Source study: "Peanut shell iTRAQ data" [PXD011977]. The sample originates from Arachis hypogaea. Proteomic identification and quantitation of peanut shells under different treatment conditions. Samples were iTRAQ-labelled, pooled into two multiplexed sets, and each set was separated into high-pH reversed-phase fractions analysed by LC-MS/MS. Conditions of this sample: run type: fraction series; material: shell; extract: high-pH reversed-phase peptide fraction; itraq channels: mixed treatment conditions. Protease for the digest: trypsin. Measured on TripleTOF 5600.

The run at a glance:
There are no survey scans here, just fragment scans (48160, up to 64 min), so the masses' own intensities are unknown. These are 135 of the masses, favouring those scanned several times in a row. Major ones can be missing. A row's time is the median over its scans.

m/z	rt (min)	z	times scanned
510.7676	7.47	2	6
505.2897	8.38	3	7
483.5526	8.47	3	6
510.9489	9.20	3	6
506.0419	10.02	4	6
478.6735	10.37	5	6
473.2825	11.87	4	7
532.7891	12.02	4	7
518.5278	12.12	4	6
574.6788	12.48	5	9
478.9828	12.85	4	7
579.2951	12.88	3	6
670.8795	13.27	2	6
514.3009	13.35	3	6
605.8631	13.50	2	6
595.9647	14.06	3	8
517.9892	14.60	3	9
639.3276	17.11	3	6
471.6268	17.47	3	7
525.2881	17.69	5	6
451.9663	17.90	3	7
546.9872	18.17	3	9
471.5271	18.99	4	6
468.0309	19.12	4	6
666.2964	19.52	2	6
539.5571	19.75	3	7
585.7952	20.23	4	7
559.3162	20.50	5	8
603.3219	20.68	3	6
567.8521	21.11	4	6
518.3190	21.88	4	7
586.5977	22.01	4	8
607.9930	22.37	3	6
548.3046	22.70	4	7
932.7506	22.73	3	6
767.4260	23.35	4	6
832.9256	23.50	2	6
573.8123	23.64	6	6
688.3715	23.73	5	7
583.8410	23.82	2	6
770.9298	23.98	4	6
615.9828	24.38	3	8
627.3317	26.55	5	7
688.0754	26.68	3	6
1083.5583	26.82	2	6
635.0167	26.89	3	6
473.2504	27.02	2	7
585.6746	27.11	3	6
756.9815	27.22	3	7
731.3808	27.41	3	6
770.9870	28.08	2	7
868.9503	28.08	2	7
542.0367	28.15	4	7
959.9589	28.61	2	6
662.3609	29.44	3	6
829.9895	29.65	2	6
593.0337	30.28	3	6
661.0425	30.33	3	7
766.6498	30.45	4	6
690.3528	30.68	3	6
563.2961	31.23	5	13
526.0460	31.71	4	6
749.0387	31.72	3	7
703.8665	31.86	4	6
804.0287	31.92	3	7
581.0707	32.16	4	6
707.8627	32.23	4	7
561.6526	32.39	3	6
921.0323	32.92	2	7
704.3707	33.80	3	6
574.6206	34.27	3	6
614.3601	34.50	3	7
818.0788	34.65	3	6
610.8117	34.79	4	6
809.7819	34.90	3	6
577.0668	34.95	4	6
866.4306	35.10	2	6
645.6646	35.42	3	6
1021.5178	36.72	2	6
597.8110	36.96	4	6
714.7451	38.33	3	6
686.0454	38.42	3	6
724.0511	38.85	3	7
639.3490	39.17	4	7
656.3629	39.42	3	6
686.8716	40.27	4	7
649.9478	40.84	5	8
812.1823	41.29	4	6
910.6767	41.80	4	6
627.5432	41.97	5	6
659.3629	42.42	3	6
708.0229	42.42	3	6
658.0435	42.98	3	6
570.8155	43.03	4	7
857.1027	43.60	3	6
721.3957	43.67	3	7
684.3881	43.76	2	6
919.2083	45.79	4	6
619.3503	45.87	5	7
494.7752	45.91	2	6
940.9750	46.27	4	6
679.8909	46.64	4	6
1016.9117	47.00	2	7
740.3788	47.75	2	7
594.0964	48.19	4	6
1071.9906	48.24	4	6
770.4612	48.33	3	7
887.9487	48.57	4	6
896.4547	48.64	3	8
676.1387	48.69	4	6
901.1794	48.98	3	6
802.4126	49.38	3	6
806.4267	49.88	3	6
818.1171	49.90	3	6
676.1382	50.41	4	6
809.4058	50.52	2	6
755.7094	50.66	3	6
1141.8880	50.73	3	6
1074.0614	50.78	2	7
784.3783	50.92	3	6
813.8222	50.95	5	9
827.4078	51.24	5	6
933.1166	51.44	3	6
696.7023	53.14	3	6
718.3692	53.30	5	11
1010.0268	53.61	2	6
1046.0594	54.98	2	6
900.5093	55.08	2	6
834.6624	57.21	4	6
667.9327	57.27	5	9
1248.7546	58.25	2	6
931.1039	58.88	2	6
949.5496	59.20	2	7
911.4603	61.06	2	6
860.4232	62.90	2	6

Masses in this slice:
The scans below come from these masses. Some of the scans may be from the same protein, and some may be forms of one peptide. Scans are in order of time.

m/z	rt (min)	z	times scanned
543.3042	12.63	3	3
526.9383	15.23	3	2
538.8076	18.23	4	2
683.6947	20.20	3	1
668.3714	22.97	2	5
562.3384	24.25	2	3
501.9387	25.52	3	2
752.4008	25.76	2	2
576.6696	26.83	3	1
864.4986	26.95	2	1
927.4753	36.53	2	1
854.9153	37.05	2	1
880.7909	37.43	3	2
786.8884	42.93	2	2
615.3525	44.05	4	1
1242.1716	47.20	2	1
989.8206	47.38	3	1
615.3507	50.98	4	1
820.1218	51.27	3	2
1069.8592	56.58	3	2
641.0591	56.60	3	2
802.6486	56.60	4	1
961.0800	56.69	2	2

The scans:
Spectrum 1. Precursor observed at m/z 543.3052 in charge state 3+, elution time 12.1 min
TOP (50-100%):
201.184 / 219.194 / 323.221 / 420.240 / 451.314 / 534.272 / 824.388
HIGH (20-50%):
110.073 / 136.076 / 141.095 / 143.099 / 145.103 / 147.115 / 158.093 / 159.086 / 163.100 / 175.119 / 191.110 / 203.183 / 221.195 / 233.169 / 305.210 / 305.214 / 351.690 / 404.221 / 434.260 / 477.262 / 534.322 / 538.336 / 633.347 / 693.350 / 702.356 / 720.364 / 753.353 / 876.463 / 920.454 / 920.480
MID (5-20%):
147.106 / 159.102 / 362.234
Best match: unidentified

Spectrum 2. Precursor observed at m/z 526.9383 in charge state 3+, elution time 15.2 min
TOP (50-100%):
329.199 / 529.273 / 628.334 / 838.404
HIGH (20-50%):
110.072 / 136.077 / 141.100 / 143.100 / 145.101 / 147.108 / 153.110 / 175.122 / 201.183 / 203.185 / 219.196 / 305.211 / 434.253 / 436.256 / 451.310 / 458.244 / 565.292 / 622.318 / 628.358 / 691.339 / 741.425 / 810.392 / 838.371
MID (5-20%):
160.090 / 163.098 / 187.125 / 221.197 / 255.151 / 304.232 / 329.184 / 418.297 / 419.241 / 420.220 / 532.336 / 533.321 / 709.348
Best match: [iTRAQ8plex]-MEGSEIVAEGPR
P(correct): 99%
Source protein: PGR5-like protein (Ahy_Scaffold1g106621, A0A444WQU1)
Fragment ions: 175.12 (y1); 329.20 (y3); 458.24 (y4); 529.27 (y5); 628.33 (y6); 741.43 (y7); 436.26 (b1); 565.29 (b2); 622.32 (b3); 709.35 (b4); 838.40 (b5); 691.34 (b4-H2O); 810.39 (a5); 305.21 (whole tag)

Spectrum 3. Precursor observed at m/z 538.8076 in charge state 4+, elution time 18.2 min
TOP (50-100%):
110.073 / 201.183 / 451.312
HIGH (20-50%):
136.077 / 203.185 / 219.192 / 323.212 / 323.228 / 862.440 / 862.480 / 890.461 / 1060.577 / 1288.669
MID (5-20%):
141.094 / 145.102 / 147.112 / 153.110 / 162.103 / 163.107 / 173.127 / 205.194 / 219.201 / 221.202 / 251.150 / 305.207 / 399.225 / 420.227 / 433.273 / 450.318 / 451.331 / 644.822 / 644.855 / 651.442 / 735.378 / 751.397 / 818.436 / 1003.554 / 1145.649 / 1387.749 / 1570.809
Best match: not identified

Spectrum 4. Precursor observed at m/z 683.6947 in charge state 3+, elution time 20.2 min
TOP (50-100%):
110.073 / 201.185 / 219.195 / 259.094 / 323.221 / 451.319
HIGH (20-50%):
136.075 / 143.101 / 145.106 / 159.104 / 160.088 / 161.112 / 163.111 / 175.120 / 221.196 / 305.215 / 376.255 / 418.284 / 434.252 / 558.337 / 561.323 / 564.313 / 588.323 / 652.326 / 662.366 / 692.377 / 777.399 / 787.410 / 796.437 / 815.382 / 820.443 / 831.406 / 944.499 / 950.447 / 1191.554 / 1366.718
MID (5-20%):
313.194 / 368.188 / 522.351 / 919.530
Best match: [iTRAQ8plex]-EM[Oxidation]AYIPLDEDTK[iTRAQ8plex]
P(correct): 90%
Source protein: ADP,ATP carrier protein (Ahy_A09g046623, A0A444XC33)
Fragment ions: 451.32 (y1); 796.44 (y4); 434.25 (b1); 652.33 (b3); 815.38 (b4); 588.32 (b3-CH4SO); 136.08 (imm. Y)

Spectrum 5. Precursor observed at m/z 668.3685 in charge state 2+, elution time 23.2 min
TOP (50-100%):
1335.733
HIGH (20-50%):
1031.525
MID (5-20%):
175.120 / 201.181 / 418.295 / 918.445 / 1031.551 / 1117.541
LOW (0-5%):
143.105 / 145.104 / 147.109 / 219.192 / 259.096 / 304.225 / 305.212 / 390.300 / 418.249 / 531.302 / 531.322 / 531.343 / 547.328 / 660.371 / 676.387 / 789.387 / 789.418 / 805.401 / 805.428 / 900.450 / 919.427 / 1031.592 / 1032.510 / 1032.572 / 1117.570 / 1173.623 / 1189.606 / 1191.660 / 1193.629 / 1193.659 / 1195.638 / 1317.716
Best match: [iTRAQ8plex]-IEEELGSVR
P(correct): 99%
Source protein: phosphopyruvate hydratase (Ahy_B10g105156, A0A444X7E6)
Fragment ions: 175.12 (y1); 418.25 (y4); 531.32 (y5); 660.37 (y6); 789.42 (y7); 918.45 (y8); 418.30 (b1); 676.39 (b3); 805.43 (b4); 900.45 (y8-H2O); 390.30 (a1); 305.21 (whole tag)

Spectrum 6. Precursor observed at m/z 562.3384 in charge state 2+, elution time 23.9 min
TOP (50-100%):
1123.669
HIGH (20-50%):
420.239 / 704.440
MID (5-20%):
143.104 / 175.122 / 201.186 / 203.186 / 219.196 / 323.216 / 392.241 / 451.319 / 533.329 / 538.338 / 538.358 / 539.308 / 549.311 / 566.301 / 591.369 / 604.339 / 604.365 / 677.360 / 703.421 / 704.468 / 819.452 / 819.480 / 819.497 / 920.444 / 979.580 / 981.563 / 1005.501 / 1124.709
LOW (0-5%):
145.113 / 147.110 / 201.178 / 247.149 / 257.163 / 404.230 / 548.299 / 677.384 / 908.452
Best match: [iTRAQ8plex]-DIAVFVR
P(correct): 99%
Source protein: Subtilisin-like protease SBT1.4 (Ahy_B09g095895, A0A444XH30)
Fragment ions: 175.12 (y1); 591.37 (y5); 704.44 (y6); 420.24 (b1); 533.33 (b2); 604.37 (b3); 703.42 (b4); 257.16 (y2-NH3); 404.23 (y3-NH3); 392.24 (a1)

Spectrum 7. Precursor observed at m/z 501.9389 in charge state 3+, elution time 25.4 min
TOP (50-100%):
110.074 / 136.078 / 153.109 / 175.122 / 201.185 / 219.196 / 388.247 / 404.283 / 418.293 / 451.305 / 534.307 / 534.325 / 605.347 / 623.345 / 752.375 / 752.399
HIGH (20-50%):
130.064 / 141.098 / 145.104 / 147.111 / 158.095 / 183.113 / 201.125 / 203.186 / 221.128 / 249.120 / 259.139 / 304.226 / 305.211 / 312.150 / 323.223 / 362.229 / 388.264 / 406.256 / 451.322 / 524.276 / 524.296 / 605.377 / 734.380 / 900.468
Best match: [iTRAQ8plex]-TQAFEVTFTR
P(correct): 99%
Source protein: Subtilisin-like protease SBT1.4 (Ahy_B09g095895, A0A444XH30)
Fragment ions: 175.12 (y1); 524.28 (y4); 623.35 (y5); 752.40 (y6); 406.26 (b1); 534.33 (b2); 605.35 (b3); 158.10 (y1-NH3); 259.14 (y2-NH3); 734.38 (y6-H2O); 305.21 (whole tag)

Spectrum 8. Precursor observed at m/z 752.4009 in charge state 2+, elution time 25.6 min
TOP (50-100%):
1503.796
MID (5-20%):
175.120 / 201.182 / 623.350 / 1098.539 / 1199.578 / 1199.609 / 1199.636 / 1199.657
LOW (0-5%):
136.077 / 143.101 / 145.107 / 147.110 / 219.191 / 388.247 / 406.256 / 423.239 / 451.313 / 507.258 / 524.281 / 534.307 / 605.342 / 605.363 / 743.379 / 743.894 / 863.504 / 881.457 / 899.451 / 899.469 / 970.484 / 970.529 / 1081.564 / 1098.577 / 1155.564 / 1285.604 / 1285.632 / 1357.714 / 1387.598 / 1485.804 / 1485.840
Same neutral mass as scan 7, at another charge and at about the same time. Shared peaks include that scan's b1, y1, y4 and y5.
Best match: [iTRAQ8plex]-TQAFEVTFTR
P(correct): 99%
Source protein: Subtilisin-like protease SBT1.4 (Ahy_B09g095895, A0A444XH30)
Fragment ions: 175.12 (y1); 423.24 (y3); 524.28 (y4); 623.35 (y5); 899.47 (y7); 970.48 (y8); 1098.54 (y9); 406.26 (b1); 605.36 (b3); 881.46 (b5); 1081.56 (b7); 507.26 (y4-NH3); 605.34 (y5-H2O); 743.89 (precursor-NH3(2+)); 1503.80 (precursor)

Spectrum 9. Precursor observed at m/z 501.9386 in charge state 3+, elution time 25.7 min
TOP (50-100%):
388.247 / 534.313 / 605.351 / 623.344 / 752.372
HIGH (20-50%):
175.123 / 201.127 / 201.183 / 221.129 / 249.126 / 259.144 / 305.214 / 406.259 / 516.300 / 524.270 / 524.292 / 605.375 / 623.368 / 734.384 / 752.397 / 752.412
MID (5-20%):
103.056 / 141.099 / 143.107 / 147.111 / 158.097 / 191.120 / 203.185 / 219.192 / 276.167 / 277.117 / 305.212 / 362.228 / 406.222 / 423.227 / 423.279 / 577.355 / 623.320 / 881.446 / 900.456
Same precursor as scan 7 and at about the same time. Recurring here: scan 7's b1, b2, b3, y5 and y6.
Best match: [iTRAQ8plex]-TQAFEVTFTR
P(correct): 99%
Source protein: Subtilisin-like protease SBT1.4 (Ahy_B09g095895, A0A444XH30)
Fragment ions: 276.17 (y2); 423.23 (y3); 524.29 (y4); 623.34 (y5); 752.40 (y6); 406.26 (b1); 534.31 (b2); 605.35 (b3); 752.41 (b4); 259.14 (y2-NH3); 734.38 (y6-H2O); 881.45 (y7-H2O); 516.30 (b2-H2O); 577.36 (a3); 277.12 (internal FE); 305.21 (whole tag)

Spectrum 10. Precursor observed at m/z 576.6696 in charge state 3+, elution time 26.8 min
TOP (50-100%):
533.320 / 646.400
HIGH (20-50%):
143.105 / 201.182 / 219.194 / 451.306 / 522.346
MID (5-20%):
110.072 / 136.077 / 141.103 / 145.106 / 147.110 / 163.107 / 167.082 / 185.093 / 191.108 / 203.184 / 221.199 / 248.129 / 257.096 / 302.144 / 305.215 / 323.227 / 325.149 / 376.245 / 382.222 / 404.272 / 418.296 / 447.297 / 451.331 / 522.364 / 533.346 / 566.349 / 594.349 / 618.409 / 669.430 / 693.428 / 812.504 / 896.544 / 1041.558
Best match: [iTRAQ8plex]-LDIPSASAFAK[iTRAQ8plex]
P(correct): 99%
Source protein: Protein TRIGALACTOSYLDIACYLGLYCEROL 4 (Ahy_B09g095966, A0A444XHJ4)
Fragment ions: 522.36 (y2); 669.43 (y3); 418.30 (b1); 533.32 (b2); 646.40 (b3); 618.41 (a3); 305.22 (whole tag)

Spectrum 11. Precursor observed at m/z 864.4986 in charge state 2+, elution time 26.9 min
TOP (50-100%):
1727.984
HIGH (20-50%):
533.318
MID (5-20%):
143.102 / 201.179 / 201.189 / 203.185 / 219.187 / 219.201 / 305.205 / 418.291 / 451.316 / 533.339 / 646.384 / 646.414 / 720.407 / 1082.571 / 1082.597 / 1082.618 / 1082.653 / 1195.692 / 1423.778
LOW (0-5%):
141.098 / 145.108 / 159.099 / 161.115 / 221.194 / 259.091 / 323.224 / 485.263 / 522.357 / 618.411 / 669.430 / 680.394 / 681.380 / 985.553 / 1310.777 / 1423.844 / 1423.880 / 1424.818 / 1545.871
Same neutral mass as scan 10, in a different charge state and at about the same time. The peaks in common include scan 10's b1, b2, b3, y2 and y3.
Best match: [iTRAQ8plex]-LDIPSASAFAK[iTRAQ8plex]
P(correct): 99%
Source protein: Protein TRIGALACTOSYLDIACYLGLYCEROL 4 (Ahy_B09g095966, A0A444XHJ4)
Fragment ions: 451.32 (y1); 522.36 (y2); 669.43 (y3); 985.55 (y7); 1082.62 (y8); 1195.69 (y9); 418.29 (b1); 533.32 (b2); 646.41 (b3); 618.41 (a3)

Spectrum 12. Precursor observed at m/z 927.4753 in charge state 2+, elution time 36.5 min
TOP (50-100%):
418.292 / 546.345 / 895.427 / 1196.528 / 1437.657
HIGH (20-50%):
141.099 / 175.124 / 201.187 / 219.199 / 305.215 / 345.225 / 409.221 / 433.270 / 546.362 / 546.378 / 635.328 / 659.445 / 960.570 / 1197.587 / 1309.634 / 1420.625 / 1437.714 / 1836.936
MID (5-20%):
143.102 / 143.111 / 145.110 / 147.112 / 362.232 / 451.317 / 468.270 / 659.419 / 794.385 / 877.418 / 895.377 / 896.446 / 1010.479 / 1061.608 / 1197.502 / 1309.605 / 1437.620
Best match: [iTRAQ8plex]-GASDWLSVYPEGIR
P(correct): 90%
Source protein: Beta-glucosidase (Ahy_B05g074347, A0A444YYP2)
Fragment ions: 345.23 (y3); 362.23 (b1); 433.27 (b2); 635.33 (b4); 305.22 (whole tag)

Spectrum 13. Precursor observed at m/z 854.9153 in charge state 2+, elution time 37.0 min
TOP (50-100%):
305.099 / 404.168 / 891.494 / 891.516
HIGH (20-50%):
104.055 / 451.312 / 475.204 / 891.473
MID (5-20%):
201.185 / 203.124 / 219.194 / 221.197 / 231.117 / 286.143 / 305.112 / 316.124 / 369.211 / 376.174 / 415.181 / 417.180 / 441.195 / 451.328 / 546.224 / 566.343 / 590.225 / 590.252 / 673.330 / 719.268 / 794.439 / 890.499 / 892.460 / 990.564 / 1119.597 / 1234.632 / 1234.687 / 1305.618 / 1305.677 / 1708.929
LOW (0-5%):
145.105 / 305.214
Best match: [Acetyl]-MMVADEVPLDDK[iTRAQ8plex]
P(correct): 99%
Source protein: Vacuolar protein sorting-associated protein 51 homolog (Ahy_A09g045282, A0A445BM10)
Fragment ions: 451.31 (y1); 566.34 (y2); 794.44 (y4); 891.52 (y5); 990.56 (y6); 1119.60 (y7); 1234.63 (y8); 1305.68 (y9); 305.10 (b2); 404.17 (b3); 475.20 (b4); 590.23 (b5); 719.27 (b6); 376.17 (a3); 231.12 (internal MV); 415.18 (internal VADE); 417.18 (internal MVAD); 441.20 (internal DEVP); 104.06 (imm. M); 305.21 (whole tag)

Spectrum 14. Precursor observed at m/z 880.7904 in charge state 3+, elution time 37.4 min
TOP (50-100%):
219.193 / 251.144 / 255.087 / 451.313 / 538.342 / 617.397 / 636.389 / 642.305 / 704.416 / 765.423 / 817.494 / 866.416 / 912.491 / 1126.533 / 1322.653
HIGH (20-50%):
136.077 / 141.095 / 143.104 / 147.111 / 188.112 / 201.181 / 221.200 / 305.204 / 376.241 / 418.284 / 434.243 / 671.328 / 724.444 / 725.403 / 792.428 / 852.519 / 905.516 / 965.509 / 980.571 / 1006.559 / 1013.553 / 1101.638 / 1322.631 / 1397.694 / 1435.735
Best match: [iTRAQ8plex]-AGLASLYQDGSM[Oxidation]LTFEGQK[iTRAQ8plex]
P(correct): 90%
Source protein: histidine kinase (Ahy_A03g010155, A0A445DLE0)
Fragment ions: 451.31 (y1); 636.39 (y3); 765.42 (y4); 912.49 (y5); 1013.55 (y6); 376.24 (b1); 617.40 (b4); 704.42 (b5); 817.49 (b6); 980.57 (b7); 136.08 (imm. Y)

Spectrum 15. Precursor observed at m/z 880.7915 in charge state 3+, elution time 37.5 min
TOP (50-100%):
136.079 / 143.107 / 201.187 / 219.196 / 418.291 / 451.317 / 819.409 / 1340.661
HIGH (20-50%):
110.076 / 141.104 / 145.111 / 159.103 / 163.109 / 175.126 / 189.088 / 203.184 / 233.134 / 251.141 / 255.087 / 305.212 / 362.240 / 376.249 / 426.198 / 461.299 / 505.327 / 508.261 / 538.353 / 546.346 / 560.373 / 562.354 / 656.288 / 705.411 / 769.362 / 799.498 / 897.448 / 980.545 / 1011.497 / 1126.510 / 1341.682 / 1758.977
Best match: [iTRAQ8plex]-AGLASLYQDGSM[Oxidation]LTFEGQK[iTRAQ8plex]
P(correct): 60%
Source protein: histidine kinase (Ahy_A03g010155, A0A445DLE0), if the peptide is right
Fragment ions: 451.32 (y1); 376.25 (b1); 546.35 (b3); 562.35 (y2-NH3); 799.50 (b6-H2O); 136.08 (imm. Y); 305.21 (whole tag)

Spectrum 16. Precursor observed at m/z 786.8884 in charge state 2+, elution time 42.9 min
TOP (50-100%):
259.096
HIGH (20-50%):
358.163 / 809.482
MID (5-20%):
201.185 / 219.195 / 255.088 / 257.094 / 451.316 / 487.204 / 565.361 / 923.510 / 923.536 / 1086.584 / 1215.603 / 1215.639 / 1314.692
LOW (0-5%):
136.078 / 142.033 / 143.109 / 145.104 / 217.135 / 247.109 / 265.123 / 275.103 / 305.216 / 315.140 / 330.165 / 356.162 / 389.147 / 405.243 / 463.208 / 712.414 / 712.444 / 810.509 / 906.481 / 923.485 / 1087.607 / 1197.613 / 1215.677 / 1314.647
Best match: unknown

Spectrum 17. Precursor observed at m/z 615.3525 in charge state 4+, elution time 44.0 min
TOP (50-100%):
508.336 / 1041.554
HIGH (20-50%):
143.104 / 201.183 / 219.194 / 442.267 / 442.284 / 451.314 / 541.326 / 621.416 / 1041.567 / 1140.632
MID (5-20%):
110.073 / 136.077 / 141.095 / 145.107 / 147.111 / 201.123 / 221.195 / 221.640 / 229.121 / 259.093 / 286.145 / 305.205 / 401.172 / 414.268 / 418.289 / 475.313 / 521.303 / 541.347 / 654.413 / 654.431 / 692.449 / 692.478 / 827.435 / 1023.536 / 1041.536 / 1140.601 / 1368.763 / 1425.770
Best match: [iTRAQ8plex]-HVLGTNDVIDGLDIALGK[iTRAQ8plex]
P(correct): 99%
Source protein: ER membrane protein complex subunit 1 (Ahy_A10g048168, A0A445B4I2)
Fragment ions: 451.31 (y1); 508.34 (y2); 621.42 (y3); 692.45 (y4); 442.27 (b1); 221.64 (b1(2+)); 541.35 (b2); 654.43 (b3); 1041.57 (b7); 1140.63 (b8); 1368.76 (b10); 1425.77 (b11); 827.44 (b13(2+)); 1023.54 (b7-H2O); 414.27 (a1); 201.12 (internal ID-CO); 229.12 (internal ID); 110.07 (imm. H)

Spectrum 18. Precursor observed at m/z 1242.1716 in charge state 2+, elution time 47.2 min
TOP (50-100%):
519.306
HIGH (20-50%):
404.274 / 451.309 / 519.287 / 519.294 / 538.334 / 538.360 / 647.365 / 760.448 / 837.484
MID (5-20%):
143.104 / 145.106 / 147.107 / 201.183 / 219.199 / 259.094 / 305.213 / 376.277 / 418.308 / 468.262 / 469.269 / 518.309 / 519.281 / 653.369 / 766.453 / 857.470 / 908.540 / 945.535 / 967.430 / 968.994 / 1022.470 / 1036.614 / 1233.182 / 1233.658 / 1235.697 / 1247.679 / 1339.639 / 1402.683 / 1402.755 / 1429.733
Best match: [iTRAQ8plex]-VN[Deamidated]QIGTVTESIQAALDSK[iTRAQ8plex]
P(correct): 98%
Source protein: phosphopyruvate hydratase (Ahy_B10g105156, A0A444X7E6)
Fragment ions: 451.31 (y1); 538.36 (y2); 653.37 (y3); 766.45 (y4); 837.48 (y5); 908.54 (y6); 1036.61 (y7); 404.27 (b1); 519.31 (b2); 647.37 (b3); 760.45 (b4); 1247.68 (b9); 1233.18 (precursor-H2O(2+)); 1233.66 (precursor-NH3(2+)); 305.21 (whole tag)

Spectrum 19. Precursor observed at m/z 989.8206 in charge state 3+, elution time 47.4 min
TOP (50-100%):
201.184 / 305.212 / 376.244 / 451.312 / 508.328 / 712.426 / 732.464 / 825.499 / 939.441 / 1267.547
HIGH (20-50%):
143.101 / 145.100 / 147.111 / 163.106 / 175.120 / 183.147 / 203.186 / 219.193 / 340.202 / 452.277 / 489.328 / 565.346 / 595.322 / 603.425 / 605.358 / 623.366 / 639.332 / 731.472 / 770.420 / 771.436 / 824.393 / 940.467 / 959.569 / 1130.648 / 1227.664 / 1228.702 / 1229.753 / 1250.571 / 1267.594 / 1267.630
Best match: [iTRAQ8plex]-FGEWDVNDPASAEGYTVIFNK[iTRAQ8plex]
P(correct): 90%
Source protein: RIN4 pathogenic type III effector avirulence factor Avr cleavage site domain-containing protein (Ahy_A07g031143, A0A444YFK1)
Fragment ions: 451.31 (y1); 565.35 (y2); 712.43 (y3); 825.50 (y4); 623.37 (y8(2+)); 452.28 (b1); 939.44 (b5); 1267.59 (b8); 1228.70 (y8-NH3); 1250.57 (b8-NH3)

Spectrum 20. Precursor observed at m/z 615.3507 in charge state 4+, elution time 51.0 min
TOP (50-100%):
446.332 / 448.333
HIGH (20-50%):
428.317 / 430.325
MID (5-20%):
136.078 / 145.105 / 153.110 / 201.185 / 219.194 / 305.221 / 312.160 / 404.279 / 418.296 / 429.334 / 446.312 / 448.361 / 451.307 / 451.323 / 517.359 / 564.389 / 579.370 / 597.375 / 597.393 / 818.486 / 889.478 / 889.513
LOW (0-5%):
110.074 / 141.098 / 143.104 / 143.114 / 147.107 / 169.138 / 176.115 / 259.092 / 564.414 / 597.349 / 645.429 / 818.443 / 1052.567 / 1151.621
Best match: [iTRAQ8plex]-VIEGDAYVFATPVDILK[iTRAQ8plex]
P(correct): 90%
Source protein: Phytoene dehydrogenase (Ahy_B04g069072, A0A444ZBM2)
Fragment ions: 451.32 (y1); 404.28 (b1); 517.36 (b2); 818.44 (b5); 889.48 (b6); 1052.57 (b7); 1151.62 (b8); 136.08 (imm. Y)

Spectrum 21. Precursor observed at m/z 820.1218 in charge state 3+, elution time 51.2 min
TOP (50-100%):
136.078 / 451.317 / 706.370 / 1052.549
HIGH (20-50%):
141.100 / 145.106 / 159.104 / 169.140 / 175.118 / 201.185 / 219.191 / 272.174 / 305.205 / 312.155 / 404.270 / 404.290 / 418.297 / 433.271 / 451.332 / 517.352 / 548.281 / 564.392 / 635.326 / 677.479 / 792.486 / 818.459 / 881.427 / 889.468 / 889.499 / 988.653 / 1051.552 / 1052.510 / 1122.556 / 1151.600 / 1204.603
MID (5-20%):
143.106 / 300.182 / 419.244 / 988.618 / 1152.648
Same neutral mass as scan 20, at another charge and at about the same time. The peaks in common include that scan's b1, b2, b5, b7, b8 and y1.
Best match: [iTRAQ8plex]-VIEGDAYVFATPVDILK[iTRAQ8plex]
P(correct): 90%
Source protein: Phytoene dehydrogenase (Ahy_B04g069072, A0A444ZBM2)
Fragment ions: 451.32 (y1); 564.39 (y2); 677.48 (y3); 988.62 (y6); 404.27 (b1); 517.35 (b2); 818.46 (b5); 889.50 (b6); 1052.55 (b7); 1151.60 (b8); 312.16 (internal PVD); 136.08 (imm. Y)

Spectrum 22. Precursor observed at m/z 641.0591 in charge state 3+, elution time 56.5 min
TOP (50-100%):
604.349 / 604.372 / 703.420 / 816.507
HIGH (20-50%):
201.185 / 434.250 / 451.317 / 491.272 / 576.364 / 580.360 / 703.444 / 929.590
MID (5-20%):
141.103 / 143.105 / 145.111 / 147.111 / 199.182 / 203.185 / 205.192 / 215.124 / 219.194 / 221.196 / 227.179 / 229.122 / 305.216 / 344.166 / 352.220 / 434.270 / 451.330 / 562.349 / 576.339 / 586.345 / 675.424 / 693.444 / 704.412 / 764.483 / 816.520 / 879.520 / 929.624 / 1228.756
Best match: [iTRAQ8plex]-EGLVLLIDAIEK[iTRAQ8plex]
P(correct): 99%
Source protein: phosphopyruvate hydratase (Ahy_B10g105156, A0A444X7E6)
Fragment ions: 451.32 (y1); 580.36 (y2); 693.44 (y3); 764.48 (y4); 879.52 (y5); 434.25 (b1); 491.27 (b2); 604.37 (b3); 703.42 (b4); 816.51 (b5); 929.59 (b6); 1228.76 (b9); 562.35 (y2-H2O); 675.42 (y3-H2O); 586.35 (b3-H2O); 576.36 (a3)

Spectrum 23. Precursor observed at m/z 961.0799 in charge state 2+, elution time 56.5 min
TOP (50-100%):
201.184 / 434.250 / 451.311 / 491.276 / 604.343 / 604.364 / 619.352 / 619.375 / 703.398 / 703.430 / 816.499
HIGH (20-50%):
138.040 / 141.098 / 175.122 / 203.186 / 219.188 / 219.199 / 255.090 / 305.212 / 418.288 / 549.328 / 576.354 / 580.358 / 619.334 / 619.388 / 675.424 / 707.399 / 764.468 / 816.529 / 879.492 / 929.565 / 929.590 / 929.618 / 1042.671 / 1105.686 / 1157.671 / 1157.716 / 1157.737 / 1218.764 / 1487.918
Same neutral mass as scan 22, in a different charge state and at about the same time. Recurring here: scan 22's b2, b3, b4, b5, b6, y1, y2 and y4.
Best match: [iTRAQ8plex]-EGLVLLIDAIEK[iTRAQ8plex]
P(correct): 99%
Source protein: phosphopyruvate hydratase (Ahy_B10g105156, A0A444X7E6)
Fragment ions: 451.31 (y1); 580.36 (y2); 764.47 (y4); 879.49 (y5); 1105.69 (y7); 1218.76 (y8); 1487.92 (y11); 434.25 (b1); 491.28 (b2); 604.36 (b3); 703.43 (b4); 816.50 (b5); 929.59 (b6); 1042.67 (b7); 1157.72 (b8); 675.42 (y3-H2O); 576.35 (a3); 305.21 (whole tag)

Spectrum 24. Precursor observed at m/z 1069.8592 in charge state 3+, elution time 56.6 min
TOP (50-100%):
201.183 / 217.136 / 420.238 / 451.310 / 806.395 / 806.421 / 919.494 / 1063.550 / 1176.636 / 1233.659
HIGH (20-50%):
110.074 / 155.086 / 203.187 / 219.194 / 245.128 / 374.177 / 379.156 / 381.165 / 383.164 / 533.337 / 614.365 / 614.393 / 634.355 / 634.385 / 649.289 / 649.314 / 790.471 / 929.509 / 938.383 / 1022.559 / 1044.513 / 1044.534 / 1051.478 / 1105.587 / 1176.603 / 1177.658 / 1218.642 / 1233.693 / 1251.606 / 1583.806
Best match: [iTRAQ8plex]-AETIAAEDILHDMGAISIISSDSQAMGR as its M+1 isotope
P(correct): 65%
Source protein: urease (Ahy_A10g050566, A0A445B9Q6), if the peptide is right
Fragment ions: 649.31 (y6); 938.38 (y9); 1051.48 (y10); 1251.61 (y12); 790.47 (b5); 1105.59 (b8); 1218.64 (b9); 1583.81 (b12); 1063.55 (precursor-H2O(3+))

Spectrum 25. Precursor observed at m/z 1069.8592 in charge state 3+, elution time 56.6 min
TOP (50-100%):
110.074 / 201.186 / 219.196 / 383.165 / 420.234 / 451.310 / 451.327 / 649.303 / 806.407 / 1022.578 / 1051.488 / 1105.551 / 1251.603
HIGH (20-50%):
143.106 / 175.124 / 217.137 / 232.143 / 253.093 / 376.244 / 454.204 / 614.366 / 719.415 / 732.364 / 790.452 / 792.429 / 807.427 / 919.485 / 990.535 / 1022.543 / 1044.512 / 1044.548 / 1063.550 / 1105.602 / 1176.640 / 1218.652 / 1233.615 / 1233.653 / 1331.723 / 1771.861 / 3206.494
Best match: [iTRAQ8plex]-AETIAAEDILHDMGAISIISSDSQAMGR as its M+1 isotope
P(correct): 90%
Source protein: urease (Ahy_A10g050566, A0A445B9Q6)
Fragment ions: 232.14 (y2); 649.30 (y6); 1051.49 (y10); 1251.60 (y12); 376.24 (b1); 719.42 (b4); 790.45 (b5); 990.54 (b7); 1105.55 (b8); 1218.65 (b9); 1331.72 (b10); 792.43 (b12(2+)); 1771.86 (b14); 1063.55 (precursor-H2O(3+)); 110.07 (imm. H)

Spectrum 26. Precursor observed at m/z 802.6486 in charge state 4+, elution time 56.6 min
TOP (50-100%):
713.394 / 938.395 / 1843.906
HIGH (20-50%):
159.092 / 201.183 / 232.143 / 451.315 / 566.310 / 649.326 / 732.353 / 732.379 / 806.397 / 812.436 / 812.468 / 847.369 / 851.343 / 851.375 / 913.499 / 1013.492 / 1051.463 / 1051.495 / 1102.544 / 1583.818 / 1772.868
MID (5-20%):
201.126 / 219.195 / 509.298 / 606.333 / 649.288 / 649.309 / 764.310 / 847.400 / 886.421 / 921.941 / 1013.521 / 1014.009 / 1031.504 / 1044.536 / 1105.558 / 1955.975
Best match: [iTRAQ8plex]-AETIAAEDILHDMGAISIISSDSQAMGR as its M+1 isotope
P(correct): 90%
Source protein: urease (Ahy_A10g050566, A0A445B9Q6)
Fragment ions: 232.14 (y2); 649.31 (y6); 851.38 (y8); 938.40 (y9); 1051.50 (y10); 806.40 (y23(3+)); 606.33 (b3); 1105.56 (b8); 1583.82 (b12); 1955.98 (b16)

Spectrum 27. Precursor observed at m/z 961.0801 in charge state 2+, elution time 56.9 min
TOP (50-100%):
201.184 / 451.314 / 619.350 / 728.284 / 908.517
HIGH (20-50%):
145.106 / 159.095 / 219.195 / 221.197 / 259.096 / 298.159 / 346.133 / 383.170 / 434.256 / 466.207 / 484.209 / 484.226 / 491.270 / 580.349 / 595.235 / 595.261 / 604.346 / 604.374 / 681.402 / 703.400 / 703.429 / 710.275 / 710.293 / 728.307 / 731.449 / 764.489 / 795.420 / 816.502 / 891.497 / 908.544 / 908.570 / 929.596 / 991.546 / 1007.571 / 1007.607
Same precursor as scan 23 and at about the same time. Shared peaks include scan 23's b1, b2, b4, b5, b6, y1 and y2.
Best match: [iTRAQ8plex]-EGLVLLIDAIEK[iTRAQ8plex]
P(correct): 99%
Source protein: phosphopyruvate hydratase (Ahy_B10g105156, A0A444X7E6)
Fragment ions: 451.31 (y1); 580.35 (y2); 764.49 (y4); 434.26 (b1); 491.27 (b2); 604.35 (b3); 703.43 (b4); 816.50 (b5); 929.60 (b6)

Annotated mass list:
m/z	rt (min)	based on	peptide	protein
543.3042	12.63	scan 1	unknown	-
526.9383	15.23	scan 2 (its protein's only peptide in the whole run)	[iTRAQ8plex]-MEGSEIVAEGPR	PGR5-like protein (A0A444WQU1) (rests on one peptide)
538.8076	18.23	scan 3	unknown	-
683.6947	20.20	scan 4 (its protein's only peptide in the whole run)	[iTRAQ8plex]-EM[Oxidation]AYIPLDEDTK[iTRAQ8plex]	ADP,ATP carrier protein (A0A444XC33) (rests on one peptide)
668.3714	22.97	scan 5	[iTRAQ8plex]-IEEELGSVR	phosphopyruvate hydratase (A0A444X7E6)
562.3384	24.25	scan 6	[iTRAQ8plex]-DIAVFVR	Subtilisin-like protease SBT1.4 (A0A444XH30)
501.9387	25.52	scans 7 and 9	[iTRAQ8plex]-TQAFEVTFTR	Subtilisin-like protease SBT1.4 (A0A444XH30)
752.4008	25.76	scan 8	[iTRAQ8plex]-TQAFEVTFTR	Subtilisin-like protease SBT1.4 (A0A444XH30)
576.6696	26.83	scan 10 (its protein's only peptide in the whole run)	[iTRAQ8plex]-LDIPSASAFAK[iTRAQ8plex]	Protein TRIGALACTOSYLDIACYLGLYCEROL 4 (A0A444XHJ4) (rests on one peptide)
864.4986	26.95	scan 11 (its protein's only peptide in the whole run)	[iTRAQ8plex]-LDIPSASAFAK[iTRAQ8plex]	Protein TRIGALACTOSYLDIACYLGLYCEROL 4 (A0A444XHJ4) (rests on one peptide)
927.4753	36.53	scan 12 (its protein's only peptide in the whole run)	[iTRAQ8plex]-GASDWLSVYPEGIR	Beta-glucosidase (A0A444YYP2) (rests on one peptide)
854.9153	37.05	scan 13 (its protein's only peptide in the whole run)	[Acetyl]-MMVADEVPLDDK[iTRAQ8plex]	Vacuolar protein sorting-associated protein 51 homolog (A0A445BM10) (rests on one peptide)
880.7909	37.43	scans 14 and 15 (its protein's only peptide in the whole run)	[iTRAQ8plex]-AGLASLYQDGSM[Oxidation]LTFEGQK[iTRAQ8plex]	histidine kinase (A0A445DLE0) (rests on one peptide)
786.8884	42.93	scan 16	unknown	-
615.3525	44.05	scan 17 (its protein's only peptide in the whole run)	[iTRAQ8plex]-HVLGTNDVIDGLDIALGK[iTRAQ8plex]	ER membrane protein complex subunit 1 (A0A445B4I2) (rests on one peptide)
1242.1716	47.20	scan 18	[iTRAQ8plex]-VN[Deamidated]QIGTVTESIQAALDSK[iTRAQ8plex]	phosphopyruvate hydratase (A0A444X7E6)
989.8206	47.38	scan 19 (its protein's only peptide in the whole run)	[iTRAQ8plex]-FGEWDVNDPASAEGYTVIFNK[iTRAQ8plex]	RIN4 pathogenic type III effector avirulence factor Avr cleavage site domain-containing protein (A0A444YFK1) (rests on one peptide)
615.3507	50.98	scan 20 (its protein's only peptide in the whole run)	[iTRAQ8plex]-VIEGDAYVFATPVDILK[iTRAQ8plex]	Phytoene dehydrogenase (A0A444ZBM2) (rests on one peptide)
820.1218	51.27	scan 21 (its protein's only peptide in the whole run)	[iTRAQ8plex]-VIEGDAYVFATPVDILK[iTRAQ8plex]	Phytoene dehydrogenase (A0A444ZBM2) (rests on one peptide)
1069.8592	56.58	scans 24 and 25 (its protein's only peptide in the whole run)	[iTRAQ8plex]-AETIAAEDILHDMGAISIISSDSQAMGR as its M+1 isotope	urease (A0A445B9Q6) (rests on one peptide)
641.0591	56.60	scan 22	[iTRAQ8plex]-EGLVLLIDAIEK[iTRAQ8plex]	phosphopyruvate hydratase (A0A444X7E6)
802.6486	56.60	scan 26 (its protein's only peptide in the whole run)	[iTRAQ8plex]-AETIAAEDILHDMGAISIISSDSQAMGR as its M+1 isotope	urease (A0A445B9Q6) (rests on one peptide)
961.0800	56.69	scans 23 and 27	[iTRAQ8plex]-EGLVLLIDAIEK[iTRAQ8plex]	phosphopyruvate hydratase (A0A444X7E6)

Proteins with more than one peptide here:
- Scans 5, 18, 22, 23 and 27: 3 peptides of phosphopyruvate hydratase (Ahy_B10g105156, A0A444X7E6). These scans cover residues 280-291, 404-421 and 473-481 of its 490 residues.
- Scans 6, 7, 8 and 9: 2 peptides of Subtilisin-like protease SBT1.4 (Ahy_B09g095895, A0A444XH30). These scans cover residues 646-652 and 736-745 of its 783 residues.